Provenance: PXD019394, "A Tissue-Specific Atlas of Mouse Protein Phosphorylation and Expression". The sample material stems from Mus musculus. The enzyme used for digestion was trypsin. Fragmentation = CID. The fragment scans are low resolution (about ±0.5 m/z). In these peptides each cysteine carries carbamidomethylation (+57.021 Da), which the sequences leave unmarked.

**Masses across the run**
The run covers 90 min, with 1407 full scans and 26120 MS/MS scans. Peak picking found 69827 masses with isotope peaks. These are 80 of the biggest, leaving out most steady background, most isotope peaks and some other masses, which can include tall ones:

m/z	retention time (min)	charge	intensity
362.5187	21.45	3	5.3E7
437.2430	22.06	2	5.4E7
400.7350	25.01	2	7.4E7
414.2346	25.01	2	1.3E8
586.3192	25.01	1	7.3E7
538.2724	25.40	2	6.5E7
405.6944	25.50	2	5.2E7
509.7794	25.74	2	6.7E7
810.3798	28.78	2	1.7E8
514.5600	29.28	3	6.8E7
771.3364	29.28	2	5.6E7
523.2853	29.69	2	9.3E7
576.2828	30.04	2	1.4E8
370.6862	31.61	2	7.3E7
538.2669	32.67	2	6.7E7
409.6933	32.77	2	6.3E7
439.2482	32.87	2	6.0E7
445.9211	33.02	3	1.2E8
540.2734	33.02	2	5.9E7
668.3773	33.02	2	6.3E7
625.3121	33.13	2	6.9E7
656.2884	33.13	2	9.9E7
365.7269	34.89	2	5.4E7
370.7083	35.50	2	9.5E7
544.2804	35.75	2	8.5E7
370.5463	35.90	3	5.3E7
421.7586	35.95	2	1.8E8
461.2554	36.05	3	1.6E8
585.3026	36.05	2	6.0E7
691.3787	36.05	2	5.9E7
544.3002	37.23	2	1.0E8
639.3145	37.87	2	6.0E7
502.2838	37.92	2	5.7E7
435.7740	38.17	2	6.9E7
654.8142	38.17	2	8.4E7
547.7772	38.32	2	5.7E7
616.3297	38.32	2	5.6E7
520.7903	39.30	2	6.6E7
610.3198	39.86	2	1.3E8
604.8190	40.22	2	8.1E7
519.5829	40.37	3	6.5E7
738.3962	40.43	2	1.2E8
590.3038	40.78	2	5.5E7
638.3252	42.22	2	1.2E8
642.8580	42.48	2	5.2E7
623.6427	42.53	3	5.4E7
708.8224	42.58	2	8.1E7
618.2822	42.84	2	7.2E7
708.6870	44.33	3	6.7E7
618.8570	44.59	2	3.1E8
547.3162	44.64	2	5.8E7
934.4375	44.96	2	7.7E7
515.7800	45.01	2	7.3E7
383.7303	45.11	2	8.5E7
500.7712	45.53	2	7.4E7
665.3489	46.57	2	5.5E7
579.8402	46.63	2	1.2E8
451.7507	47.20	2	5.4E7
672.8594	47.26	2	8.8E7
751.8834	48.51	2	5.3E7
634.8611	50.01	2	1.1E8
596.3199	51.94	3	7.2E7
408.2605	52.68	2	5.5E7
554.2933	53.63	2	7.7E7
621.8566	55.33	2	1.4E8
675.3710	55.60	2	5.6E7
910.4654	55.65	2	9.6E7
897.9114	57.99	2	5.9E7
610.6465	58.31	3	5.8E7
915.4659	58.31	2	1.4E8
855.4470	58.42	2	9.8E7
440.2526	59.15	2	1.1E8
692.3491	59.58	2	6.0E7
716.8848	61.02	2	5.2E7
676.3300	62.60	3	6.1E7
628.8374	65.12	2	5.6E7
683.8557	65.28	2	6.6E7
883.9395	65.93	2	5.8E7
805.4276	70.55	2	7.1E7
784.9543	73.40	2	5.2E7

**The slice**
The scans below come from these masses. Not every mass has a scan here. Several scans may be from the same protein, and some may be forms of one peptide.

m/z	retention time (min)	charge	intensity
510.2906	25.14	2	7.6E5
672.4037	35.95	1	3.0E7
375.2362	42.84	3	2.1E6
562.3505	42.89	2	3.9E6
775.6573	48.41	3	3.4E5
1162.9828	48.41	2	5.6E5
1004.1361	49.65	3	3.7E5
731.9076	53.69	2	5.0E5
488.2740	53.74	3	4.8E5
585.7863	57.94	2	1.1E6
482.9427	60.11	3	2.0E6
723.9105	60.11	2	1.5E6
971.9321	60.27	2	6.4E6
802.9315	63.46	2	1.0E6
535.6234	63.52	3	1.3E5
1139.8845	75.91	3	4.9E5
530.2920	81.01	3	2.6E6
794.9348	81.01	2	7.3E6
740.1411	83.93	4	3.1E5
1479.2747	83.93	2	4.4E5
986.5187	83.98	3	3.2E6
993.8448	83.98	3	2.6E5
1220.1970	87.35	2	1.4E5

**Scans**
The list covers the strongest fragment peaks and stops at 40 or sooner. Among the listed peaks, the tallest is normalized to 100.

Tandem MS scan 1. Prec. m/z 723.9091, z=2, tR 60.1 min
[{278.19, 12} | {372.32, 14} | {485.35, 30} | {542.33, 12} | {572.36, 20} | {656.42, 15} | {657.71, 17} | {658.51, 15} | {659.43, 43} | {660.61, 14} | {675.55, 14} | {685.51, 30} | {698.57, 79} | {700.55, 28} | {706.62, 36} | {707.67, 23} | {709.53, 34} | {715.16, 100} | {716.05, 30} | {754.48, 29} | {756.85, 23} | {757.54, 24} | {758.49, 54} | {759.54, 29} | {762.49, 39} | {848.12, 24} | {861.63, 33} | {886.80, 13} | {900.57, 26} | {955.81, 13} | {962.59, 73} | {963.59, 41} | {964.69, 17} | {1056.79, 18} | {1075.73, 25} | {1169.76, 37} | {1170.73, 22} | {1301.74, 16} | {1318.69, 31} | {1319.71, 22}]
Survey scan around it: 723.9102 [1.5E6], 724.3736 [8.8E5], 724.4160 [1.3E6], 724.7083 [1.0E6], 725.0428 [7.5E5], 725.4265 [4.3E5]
Sequence: KGWLTVSNIGIMK - very strong
Peak identities:
* 278.19 = y2
* 372.32 = b3
* 485.35 = b4
* 675.55 = y6
* 685.51 = b6
* 715.16 = prec-H2O++
* 754.48 = b7-H2O
* 762.49 = y7
* 861.63 = y8
* 962.59 = y9
* 963.59 = y9 isotope
* 1056.79 = b10
* 1075.73 = y10
* 1169.76 = b11
* 1170.73 = b11 isotope
* 1301.74 = y12-NH3
* 1318.69 = y12
* 1319.71 = y12 isotope

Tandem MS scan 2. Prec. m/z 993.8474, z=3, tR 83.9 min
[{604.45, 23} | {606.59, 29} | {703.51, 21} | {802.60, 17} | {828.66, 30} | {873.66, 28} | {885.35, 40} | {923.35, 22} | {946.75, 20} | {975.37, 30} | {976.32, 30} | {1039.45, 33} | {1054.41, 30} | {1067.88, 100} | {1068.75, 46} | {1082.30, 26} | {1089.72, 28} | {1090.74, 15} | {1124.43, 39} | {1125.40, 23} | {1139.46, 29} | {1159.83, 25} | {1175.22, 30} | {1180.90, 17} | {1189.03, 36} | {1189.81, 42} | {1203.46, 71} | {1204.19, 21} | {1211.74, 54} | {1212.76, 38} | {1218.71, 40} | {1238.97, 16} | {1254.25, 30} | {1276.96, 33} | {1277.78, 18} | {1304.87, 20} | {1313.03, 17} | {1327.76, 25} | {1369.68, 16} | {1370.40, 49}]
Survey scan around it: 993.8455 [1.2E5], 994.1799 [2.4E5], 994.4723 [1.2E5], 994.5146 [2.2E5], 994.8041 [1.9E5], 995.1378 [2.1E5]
Sequence: LQDAFSALGQSCLLELPQIAVVGGQSAGK plus a sodium ion in place of a proton (+21.982 Da), site not determined - weak
Peak identities:
* 604.45 = y7
* 606.59 = y13++
* 703.51 = y8
* 802.60 = y9
* 828.66 = b15++
* 873.66 = y10
* 885.35 = b16++ or b9-H2O
* 975.37 = y19++
* 1039.45 = y20++
* 1054.41 = b19++
* 1067.88 = y21++
* 1089.72 = b20++
* 1124.43 = y22++
* 1139.46 = b21++
* 1159.83 = y23++
* 1189.03 = b22++
* 1203.46 = y24++
* 1211.74 = y13
* 1212.76 = y13 isotope
* 1276.96 = y25++
* 1369.68 = y27++

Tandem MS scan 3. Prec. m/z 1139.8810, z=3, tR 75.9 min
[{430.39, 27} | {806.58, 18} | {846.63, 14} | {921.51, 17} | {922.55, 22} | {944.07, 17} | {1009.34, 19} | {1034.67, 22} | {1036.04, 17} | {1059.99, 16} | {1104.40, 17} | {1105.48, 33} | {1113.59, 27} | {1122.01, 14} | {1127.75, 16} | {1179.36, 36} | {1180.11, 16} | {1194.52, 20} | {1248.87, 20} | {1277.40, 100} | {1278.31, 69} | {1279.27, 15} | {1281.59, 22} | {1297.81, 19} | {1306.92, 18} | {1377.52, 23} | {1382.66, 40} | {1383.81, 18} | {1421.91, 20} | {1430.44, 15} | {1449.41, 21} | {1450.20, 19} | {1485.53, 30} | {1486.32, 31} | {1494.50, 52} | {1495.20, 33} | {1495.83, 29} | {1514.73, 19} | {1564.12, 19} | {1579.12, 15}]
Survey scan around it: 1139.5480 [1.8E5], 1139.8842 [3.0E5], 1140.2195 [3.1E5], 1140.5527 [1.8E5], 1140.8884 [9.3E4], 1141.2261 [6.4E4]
Sequence: QYVEGSSIPVPTHYYSIITSCLDFTQPADK as its M+1 isotope - weak; Q(+0.98)YVEGSSIPVPTHYYSIITSCLDFTQPADK - very weak
A deamidated peptide is hard to tell from a heavier isotope of the unmodified one.
Peak identities for the first candidate:
* 430.39 = y4
* 806.58 = y7
* 921.51 = y8
* 1009.34 = b18-H2O++
* 1034.67 = y9
* 1059.99 = b19-H2O++ or b19-NH3++
* 1179.36 = y20++
* 1194.52 = y10
* 1248.87 = b22++
* 1277.40 = y22++
* 1281.59 = y11
* 1377.52 = y24++
* 1382.66 = y12
* 1383.81 = y12 isotope
* 1430.44 = b25++
* 1449.41 = y26++
* 1485.53 = b26-H2O++
* 1494.50 = b26++
* 1495.83 = y13

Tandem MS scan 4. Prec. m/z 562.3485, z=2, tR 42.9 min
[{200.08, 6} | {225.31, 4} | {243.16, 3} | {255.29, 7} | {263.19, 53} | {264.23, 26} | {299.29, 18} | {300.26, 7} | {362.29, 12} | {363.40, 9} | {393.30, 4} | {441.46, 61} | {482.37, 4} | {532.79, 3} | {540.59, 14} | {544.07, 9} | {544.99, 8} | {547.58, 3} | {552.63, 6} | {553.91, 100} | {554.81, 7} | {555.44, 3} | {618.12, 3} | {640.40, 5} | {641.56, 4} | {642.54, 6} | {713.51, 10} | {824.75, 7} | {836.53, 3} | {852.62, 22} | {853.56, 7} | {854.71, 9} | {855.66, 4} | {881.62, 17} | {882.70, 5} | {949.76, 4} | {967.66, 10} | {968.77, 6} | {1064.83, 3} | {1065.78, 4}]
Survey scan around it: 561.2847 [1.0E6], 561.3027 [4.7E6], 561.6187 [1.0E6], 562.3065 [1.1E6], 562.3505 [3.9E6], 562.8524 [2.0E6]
Sequence: RLTISAPLPR - very strong
Peak identities:
* 255.29 = y2-NH3
* 482.37 = y4
* 640.40 = y6
* 642.54 = b6
* 836.53 = y8-H2O
* 852.62 = b8
* 853.56 = b8 isotope
* 854.71 = y8
* 855.66 = y8 isotope
* 967.66 = y9
* 968.77 = y9 isotope

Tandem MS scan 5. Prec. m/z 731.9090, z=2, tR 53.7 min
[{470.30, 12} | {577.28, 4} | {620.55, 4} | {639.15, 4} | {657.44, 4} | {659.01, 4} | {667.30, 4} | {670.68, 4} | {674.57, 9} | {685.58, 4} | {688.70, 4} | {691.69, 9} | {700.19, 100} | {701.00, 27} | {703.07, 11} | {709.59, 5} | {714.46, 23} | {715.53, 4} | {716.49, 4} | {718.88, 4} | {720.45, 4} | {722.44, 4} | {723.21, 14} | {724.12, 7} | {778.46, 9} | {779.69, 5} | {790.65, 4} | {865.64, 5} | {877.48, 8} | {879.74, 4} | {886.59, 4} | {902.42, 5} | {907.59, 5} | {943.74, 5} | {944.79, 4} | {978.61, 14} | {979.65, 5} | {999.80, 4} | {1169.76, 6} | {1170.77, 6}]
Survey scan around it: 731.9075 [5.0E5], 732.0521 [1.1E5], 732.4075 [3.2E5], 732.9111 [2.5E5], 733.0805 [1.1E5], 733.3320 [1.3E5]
Against scan 1, this peptide measures about 16.00 Da heavier. Recurring here: that scan's b6 and b11. Shifted by that mass: that scan's y7 to 778.46, y8 to 877.48, y9 to 978.61.
Sequence: KGWLTVSNIGIM(+15.99)K - very strong
Peak identities:
* 577.28 = y5
* 657.44 = a6
* 685.58 = b6
* 723.21 = prec-H2O++
* 778.46 = y7
* 877.48 = y8
* 886.59 = b8
* 978.61 = y9
* 979.65 = y9 isotope
* 1169.76 = b11

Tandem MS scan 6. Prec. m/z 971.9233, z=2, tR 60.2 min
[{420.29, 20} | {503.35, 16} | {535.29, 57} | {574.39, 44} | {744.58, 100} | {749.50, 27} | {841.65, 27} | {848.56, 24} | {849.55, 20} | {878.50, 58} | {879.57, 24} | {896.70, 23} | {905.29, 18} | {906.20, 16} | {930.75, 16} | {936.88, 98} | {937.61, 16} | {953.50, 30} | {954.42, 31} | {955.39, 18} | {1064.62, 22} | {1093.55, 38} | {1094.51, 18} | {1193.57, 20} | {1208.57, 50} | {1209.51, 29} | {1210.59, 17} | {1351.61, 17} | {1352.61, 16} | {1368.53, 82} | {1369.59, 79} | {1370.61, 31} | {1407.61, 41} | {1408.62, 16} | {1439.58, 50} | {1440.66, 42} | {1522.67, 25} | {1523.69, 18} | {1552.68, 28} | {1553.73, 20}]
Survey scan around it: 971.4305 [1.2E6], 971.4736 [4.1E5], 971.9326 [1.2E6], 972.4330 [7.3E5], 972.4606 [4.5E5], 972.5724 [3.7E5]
Sequence: FLELACDSQEDVDSWK as its M+1 isotope - strong
Peak identities:
* 420.29 = y3
* 503.35 = b4
* 535.29 = y4
* 574.39 = b5
* 749.50 = y6
* 841.65 = y14++
* 878.50 = y7
* 879.57 = y7 isotope
* 1064.62 = b9
* 1093.55 = y9
* 1094.51 = y9 isotope
* 1193.57 = b10
* 1208.57 = y10
* 1209.51 = y10 isotope
* 1351.61 = y11-NH3
* 1352.61 = y11-NH3 isotope
* 1368.53 = y11
* 1369.59 = y11 isotope
* 1407.61 = b12
* 1408.62 = b12 isotope
* 1439.58 = y12
* 1440.66 = y12 isotope
* 1522.67 = b13
* 1523.69 = b13 isotope
* 1552.68 = y13
* 1553.73 = y13 isotope

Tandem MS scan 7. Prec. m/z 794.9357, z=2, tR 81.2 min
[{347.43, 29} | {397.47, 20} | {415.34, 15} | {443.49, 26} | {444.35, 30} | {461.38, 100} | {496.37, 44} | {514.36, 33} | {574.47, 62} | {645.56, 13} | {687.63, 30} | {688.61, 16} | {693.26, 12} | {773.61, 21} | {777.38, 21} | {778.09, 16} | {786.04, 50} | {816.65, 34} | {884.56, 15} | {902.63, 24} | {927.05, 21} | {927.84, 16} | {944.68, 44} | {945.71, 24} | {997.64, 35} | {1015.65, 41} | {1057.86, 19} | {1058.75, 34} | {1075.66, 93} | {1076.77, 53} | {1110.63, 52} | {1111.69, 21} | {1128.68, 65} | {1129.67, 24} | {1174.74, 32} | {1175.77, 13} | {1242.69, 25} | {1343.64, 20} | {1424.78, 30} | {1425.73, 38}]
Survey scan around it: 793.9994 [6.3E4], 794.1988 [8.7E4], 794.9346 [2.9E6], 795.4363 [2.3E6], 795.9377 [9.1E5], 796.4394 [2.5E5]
Sequence: SVDLVMQELINTVK - very strong
Peak identities:
* 347.43 = y3
* 415.34 = b4
* 444.35 = y4-NH3
* 461.38 = y4
* 496.37 = b5-H2O
* 514.36 = b5
* 574.47 = y5
* 645.56 = b6
* 687.63 = y6
* 688.61 = y6 isotope
* 773.61 = b7
* 786.04 = prec-H2O++
* 816.65 = y7
* 884.56 = b8-H2O
* 902.63 = b8
* 944.68 = y8
* 945.71 = y8 isotope
* 997.64 = b9-H2O
* 1015.65 = b9
* 1075.66 = y9
* 1076.77 = y9 isotope
* 1128.68 = b10
* 1129.67 = b10 isotope
* 1174.74 = y10
* 1175.77 = y10 isotope
* 1242.69 = b11
* 1343.64 = b12

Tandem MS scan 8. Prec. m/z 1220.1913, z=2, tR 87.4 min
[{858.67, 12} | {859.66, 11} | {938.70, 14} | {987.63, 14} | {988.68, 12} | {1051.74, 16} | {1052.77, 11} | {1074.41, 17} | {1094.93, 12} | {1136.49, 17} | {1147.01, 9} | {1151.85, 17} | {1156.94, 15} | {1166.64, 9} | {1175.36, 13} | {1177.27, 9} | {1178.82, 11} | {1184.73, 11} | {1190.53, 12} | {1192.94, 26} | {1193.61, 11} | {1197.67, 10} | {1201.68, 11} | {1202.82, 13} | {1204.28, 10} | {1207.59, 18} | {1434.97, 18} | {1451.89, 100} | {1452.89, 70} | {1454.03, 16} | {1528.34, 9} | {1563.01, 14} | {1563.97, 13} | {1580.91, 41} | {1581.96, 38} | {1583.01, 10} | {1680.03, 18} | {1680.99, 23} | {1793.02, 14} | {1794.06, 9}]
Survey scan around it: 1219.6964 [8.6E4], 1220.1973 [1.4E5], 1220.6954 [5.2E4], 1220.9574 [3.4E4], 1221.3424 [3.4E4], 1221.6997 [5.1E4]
Sequence: YQLLQLVEPFGVISNHLILNK as its M+1 isotope - moderate; YQLLQ(+0.98)LVEPFGVISNHLILNK - very weak; YQ(+0.98)LLQLVEPFGVISNHLILNK - very weak
Peak identities for the first candidate:
* 858.67 = b7
* 938.70 = y8
* 987.63 = b8
* 1051.74 = y9
* 1052.77 = y9 isotope
* 1074.41 = y19++
* 1451.89 = y13
* 1452.89 = y13 isotope
* 1580.91 = y14
* 1581.96 = y14 isotope
* 1680.03 = y15
* 1793.02 = y16
* 1794.06 = y16 isotope

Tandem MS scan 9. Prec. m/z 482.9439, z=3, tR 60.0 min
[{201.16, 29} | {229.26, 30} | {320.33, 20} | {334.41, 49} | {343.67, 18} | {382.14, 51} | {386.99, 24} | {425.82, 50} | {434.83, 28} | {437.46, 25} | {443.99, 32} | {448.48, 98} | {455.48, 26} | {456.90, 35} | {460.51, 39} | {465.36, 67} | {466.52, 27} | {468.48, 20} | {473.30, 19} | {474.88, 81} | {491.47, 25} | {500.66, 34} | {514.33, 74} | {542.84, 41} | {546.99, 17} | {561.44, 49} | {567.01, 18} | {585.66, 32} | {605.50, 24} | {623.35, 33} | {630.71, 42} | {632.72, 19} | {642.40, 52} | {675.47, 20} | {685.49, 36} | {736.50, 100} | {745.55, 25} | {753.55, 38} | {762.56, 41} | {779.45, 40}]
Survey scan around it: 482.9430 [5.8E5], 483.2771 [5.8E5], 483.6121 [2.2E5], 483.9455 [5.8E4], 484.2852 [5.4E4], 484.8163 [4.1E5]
The same neutral mass as scan 1, at another charge and at about the same time. The peaks in common include that scan's b6, y6 and y7.
Sequence: KGWLTVSNIGIMK - strong
Peak identities:
* 343.67 = b6++
* 382.14 = y7++
* 386.99 = b7++
* 434.83 = b8-H2O++
* 443.99 = b8++
* 448.48 = y4
* 468.48 = b4-NH3
* 491.47 = b9-H2O++
* 500.66 = b9++
* 561.44 = y5
* 585.66 = b11++
* 675.47 = y6
* 685.49 = b6
* 762.56 = y7

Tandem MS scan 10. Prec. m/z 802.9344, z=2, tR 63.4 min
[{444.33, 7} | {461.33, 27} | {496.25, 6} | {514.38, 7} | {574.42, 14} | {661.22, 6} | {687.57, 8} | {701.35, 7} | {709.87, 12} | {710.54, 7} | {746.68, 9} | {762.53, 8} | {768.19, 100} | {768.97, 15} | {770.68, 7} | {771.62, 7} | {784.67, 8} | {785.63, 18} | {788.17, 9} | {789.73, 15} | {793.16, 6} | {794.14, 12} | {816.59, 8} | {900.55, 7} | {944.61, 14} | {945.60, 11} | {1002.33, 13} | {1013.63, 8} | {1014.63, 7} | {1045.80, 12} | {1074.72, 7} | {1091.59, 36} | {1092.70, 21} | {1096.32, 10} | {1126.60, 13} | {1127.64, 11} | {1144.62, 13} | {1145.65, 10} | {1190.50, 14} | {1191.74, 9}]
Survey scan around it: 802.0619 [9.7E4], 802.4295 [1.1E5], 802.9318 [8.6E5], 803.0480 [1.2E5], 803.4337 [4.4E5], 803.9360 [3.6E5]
Compared with scan 7, this peptide measures about 16.00 Da heavier. The peaks in common include scan 7's b5, y4, y5, y6, y7 and y8. Moved by the same mass: scan 7's b10 to 1144.62, y9 to 1091.59.
Sequence: SVDLVM(+15.99)QELINTVK - very strong
Peak identities:
* 444.33 = y4-NH3
* 461.33 = y4
* 496.25 = b5-H2O
* 514.38 = b5
* 574.42 = y5
* 687.57 = y6
* 709.87 = y12++
* 794.14 = prec-H2O++
* 816.59 = y7
* 900.55 = b8-H2O
* 944.61 = y8
* 1013.63 = b9-H2O
* 1074.72 = y9-NH3
* 1091.59 = y9
* 1092.70 = y9 isotope
* 1126.60 = b10-H2O
* 1144.62 = b10
* 1145.65 = b10 isotope

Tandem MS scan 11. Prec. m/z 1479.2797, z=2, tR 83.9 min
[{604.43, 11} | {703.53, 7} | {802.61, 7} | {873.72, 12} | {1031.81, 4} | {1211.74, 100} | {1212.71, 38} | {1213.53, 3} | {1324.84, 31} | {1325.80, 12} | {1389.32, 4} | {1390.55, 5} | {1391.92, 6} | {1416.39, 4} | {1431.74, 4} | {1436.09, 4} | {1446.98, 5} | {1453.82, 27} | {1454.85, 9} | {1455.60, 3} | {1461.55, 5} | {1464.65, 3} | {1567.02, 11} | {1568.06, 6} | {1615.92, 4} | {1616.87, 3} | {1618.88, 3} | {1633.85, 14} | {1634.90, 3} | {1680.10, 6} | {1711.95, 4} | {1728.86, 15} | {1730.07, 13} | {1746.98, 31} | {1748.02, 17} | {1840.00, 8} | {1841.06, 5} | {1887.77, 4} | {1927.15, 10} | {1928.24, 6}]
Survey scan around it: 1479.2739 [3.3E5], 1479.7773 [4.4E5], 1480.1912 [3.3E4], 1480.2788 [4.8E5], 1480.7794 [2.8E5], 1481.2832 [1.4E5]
Sequence: LQDAFSALGQSCLLELPQIAVVGGQSAGK - strong
Peak identities:
* 604.43 = y7
* 703.53 = y8
* 802.61 = y9
* 873.72 = y10
* 1031.81 = b10
* 1211.74 = y13
* 1212.71 = y13 isotope
* 1324.84 = y14
* 1325.80 = y14 isotope
* 1391.92 = b13
* 1453.82 = y15
* 1454.85 = y15 isotope
* 1567.02 = y16
* 1568.06 = y16 isotope
* 1615.92 = b15-H2O
* 1633.85 = b15
* 1634.90 = b15 isotope
* 1680.10 = y17
* 1728.86 = b16-H2O
* 1746.98 = b16
* 1748.02 = b16 isotope
* 1840.00 = y18
* 1841.06 = y18 isotope
* 1927.15 = y19
* 1928.24 = y19 isotope

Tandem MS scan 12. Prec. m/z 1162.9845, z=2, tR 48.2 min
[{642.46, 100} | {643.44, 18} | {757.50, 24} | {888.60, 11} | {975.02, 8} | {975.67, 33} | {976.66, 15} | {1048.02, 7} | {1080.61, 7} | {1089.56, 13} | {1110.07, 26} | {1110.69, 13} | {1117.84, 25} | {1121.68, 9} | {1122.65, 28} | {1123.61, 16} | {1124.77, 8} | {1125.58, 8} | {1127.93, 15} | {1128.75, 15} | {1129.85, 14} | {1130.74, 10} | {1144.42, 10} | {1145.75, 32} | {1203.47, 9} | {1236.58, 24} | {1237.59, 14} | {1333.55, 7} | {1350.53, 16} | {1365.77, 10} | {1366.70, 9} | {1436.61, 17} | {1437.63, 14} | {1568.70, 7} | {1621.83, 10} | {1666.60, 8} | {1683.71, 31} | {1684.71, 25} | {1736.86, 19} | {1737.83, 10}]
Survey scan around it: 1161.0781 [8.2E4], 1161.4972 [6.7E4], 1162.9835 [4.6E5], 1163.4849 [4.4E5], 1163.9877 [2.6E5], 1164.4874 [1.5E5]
Sequence: TENDEN(+0.98)GQAENFSMDPQLER - strong; TEN(+0.98)DENGQAENFSMDPQLER - very weak
These differ only in where the modification sits.
Peak identities for the first candidate:
* 642.46 = y5
* 643.44 = y5 isotope
* 757.50 = y6
* 888.60 = y7
* 975.67 = y8
* 976.66 = y8 isotope
* 1048.02 = y18++
* 1089.56 = b10
* 1122.65 = y9
* 1123.61 = y9 isotope
* 1203.47 = b11
* 1236.58 = y10
* 1237.59 = y10 isotope
* 1333.55 = b12-NH3
* 1350.53 = b12
* 1365.77 = y11
* 1366.70 = y11 isotope
* 1436.61 = y12
* 1568.70 = b14
* 1621.83 = y14
* 1666.60 = b15-NH3
* 1683.71 = b15
* 1684.71 = b15 isotope
* 1736.86 = y15
* 1737.83 = y15 isotope

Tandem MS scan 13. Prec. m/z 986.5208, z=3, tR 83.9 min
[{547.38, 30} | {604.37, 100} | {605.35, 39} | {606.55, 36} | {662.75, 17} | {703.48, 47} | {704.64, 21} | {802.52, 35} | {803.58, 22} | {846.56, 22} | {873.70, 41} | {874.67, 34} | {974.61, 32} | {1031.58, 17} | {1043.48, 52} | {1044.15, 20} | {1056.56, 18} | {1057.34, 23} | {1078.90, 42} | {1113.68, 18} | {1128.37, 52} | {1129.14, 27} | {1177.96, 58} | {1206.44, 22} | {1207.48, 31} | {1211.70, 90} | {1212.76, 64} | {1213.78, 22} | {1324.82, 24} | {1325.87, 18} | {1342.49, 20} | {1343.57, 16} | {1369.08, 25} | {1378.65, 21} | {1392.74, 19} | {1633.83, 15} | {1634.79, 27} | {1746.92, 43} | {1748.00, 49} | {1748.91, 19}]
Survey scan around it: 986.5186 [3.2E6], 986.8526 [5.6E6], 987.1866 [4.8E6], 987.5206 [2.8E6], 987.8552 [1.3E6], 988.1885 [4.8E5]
The same neutral mass as scan 11, in a different charge state and at about the same time. Recurring here: that scan's b10, b15, b16, y7, y8, y9, y13 and y14.
Sequence: LQDAFSALGQSCLLELPQIAVVGGQSAGK - strong
Peak identities:
* 547.38 = y6
* 604.37 = y7
* 605.35 = y7 isotope
* 662.75 = y14++
* 703.48 = y8
* 704.64 = y8 isotope
* 802.52 = y9
* 803.58 = y9 isotope
* 846.56 = b8
* 873.70 = y10 or b16++
* 1031.58 = b10
* 1043.48 = b19++
* 1056.56 = y21++
* 1078.90 = b20++
* 1128.37 = b21++
* 1177.96 = b22++
* 1206.44 = b23++
* 1211.70 = y13
* 1212.76 = y13 isotope
* 1324.82 = y14
* 1325.87 = y14 isotope
* 1342.49 = b26++
* 1633.83 = b15
* 1746.92 = b16
* 1748.00 = b16 isotope

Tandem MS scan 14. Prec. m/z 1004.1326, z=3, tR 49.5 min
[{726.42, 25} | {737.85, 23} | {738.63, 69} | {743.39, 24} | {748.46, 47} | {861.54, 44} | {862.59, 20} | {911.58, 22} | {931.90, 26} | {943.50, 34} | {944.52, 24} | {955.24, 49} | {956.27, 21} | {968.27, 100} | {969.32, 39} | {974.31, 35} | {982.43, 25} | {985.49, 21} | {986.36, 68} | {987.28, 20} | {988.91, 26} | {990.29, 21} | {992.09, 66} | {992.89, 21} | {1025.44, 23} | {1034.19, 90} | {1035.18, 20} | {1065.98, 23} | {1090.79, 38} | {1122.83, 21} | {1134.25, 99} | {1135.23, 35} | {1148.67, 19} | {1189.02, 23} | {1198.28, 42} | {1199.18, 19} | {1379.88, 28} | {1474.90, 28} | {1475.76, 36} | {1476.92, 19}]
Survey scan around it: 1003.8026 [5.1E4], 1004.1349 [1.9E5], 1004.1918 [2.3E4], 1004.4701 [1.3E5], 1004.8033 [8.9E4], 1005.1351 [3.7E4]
Sequence: DDQQQGASLGTSQDNSQTSSLIDGQTLSK as its M+1 isotope - weak; DDQQQGASLGTSQDN(+0.98)SQTSSLIDGQTLSK - very weak; DDQQQGASLGTSQDNSQ(+0.98)TSSLIDGQTLSK - very weak
Peak identities for the first candidate:
* 726.42 = b7-NH3
* 743.39 = b7
* 748.46 = y7
* 861.54 = y8
* 862.59 = y8 isotope
* 911.58 = y17++
* 943.50 = b9
* 944.52 = b9 isotope
* 955.24 = y18++
* 982.43 = b10-H2O
* 1034.19 = y20++
* 1065.98 = b21-H2O++
* 1090.79 = y21++
* 1122.83 = b22-H2O++
* 1134.25 = y22++
* 1148.67 = y11
* 1198.28 = y24++
* 1379.88 = b27-H2O++

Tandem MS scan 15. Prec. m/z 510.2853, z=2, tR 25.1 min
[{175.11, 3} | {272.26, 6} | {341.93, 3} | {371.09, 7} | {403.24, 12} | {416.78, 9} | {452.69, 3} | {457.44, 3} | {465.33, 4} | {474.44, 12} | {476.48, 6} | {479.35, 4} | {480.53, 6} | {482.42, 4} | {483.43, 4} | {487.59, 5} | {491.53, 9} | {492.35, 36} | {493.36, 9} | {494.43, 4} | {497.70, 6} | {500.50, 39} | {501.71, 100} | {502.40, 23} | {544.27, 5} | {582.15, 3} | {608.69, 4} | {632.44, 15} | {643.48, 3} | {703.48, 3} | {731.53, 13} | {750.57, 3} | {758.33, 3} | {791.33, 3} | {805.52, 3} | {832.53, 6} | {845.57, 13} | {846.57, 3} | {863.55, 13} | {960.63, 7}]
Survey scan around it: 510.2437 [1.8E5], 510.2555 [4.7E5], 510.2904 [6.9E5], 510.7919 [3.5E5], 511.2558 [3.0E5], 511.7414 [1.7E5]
Sequence: RGYVGVVNR - strong
Peak identities:
* 175.11 = y1
* 272.26 = y2-NH3
* 476.48 = b4
* 501.71 = prec-H2O++
* 632.44 = b6
* 643.48 = y6
* 703.48 = a7
* 731.53 = b7
* 845.57 = b8
* 863.55 = y8

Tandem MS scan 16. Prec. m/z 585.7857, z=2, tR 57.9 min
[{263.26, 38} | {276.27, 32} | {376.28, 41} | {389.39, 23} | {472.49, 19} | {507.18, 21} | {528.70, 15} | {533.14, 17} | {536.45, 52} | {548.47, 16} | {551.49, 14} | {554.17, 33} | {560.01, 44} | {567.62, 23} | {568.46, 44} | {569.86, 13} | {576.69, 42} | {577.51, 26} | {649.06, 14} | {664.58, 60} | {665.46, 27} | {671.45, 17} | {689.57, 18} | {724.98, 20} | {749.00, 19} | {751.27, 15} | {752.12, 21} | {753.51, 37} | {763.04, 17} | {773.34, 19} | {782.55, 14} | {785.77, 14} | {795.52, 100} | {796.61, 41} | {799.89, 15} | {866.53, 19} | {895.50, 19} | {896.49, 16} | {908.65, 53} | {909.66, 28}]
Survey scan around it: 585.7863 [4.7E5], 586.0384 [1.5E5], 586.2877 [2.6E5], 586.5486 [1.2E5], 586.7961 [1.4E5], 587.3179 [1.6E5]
Sequence: DM(+15.99)IMQFITR - very strong
Peak identities:
* 263.26 = b2
* 276.27 = y2
* 376.28 = b3
* 389.39 = y3
* 507.18 = b4
* 536.45 = y4
* 576.69 = prec-H2O++
* 664.58 = y5
* 665.46 = y5 isotope
* 782.55 = b6
* 795.52 = y6
* 796.61 = y6 isotope
* 895.50 = b7
* 908.65 = y7
* 909.66 = y7 isotope

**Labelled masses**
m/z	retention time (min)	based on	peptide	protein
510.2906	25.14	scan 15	RGYVGVVNR	Dnm3
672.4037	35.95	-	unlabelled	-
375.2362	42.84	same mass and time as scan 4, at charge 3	RLTISAPLPR	Dnm3
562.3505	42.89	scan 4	RLTISAPLPR	Dnm3
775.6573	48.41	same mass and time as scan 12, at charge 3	TENDEN(+0.98)GQAENFSMDPQLER (site uncertain)	Dnm3
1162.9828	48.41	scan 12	TENDEN(+0.98)GQAENFSMDPQLER (site uncertain)	Dnm3
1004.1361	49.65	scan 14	DDQQQGASLGTSQDNSQTSSLIDGQTLSK as its M+1 isotope (uncertain)	Acsbg1, if the peptide is right
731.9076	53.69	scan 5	KGWLTVSNIGIM(+15.99)K	Dnm3
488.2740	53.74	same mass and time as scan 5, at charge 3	KGWLTVSNIGIM(+15.99)K	Dnm3
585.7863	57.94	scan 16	DM(+15.99)IMQFITR	Dnm3
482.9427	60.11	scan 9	KGWLTVSNIGIMK	Dnm3
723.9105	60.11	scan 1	KGWLTVSNIGIMK	Dnm3
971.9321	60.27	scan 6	FLELACDSQEDVDSWK as its M+1 isotope	Dnm3
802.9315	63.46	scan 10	SVDLVM(+15.99)QELINTVK	Dnm3
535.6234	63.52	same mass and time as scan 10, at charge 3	SVDLVM(+15.99)QELINTVK	Dnm3
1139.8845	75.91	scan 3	QYVEGSSIPVPTHYYSIITSCLDFTQPADK as its M+1 isotope (uncertain)	Enpp2, if the peptide is right
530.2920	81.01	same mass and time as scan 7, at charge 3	SVDLVMQELINTVK	Dnm3
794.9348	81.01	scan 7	SVDLVMQELINTVK	Dnm3
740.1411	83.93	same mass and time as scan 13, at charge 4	LQDAFSALGQSCLLELPQIAVVGGQSAGK	Dnm3
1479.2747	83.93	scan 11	LQDAFSALGQSCLLELPQIAVVGGQSAGK	Dnm3
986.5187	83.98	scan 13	LQDAFSALGQSCLLELPQIAVVGGQSAGK	Dnm3
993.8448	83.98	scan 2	LQDAFSALGQSCLLELPQIAVVGGQSAGK with a sodium ion in place of a proton (+21.982 Da); the site is not settled (only a guess)	Dnm3, if the peptide is right
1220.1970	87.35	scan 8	YQLLQLVEPFGVISNHLILNK as its M+1 isotope (modification uncertain)	Matr3

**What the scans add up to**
- Scans 1, 4, 5, 6, 7, 9, 10, 11, 12, 13, 15 and 16: 8 peptides of Dynamin-3 (Dnm3, Q8BZ98). These scans cover residues 16-44, 158-166, 229-237, 427-440, 519-531, 598-613, 632-651 and 773-782 of its 863 residues. Scan 2 may belong here too.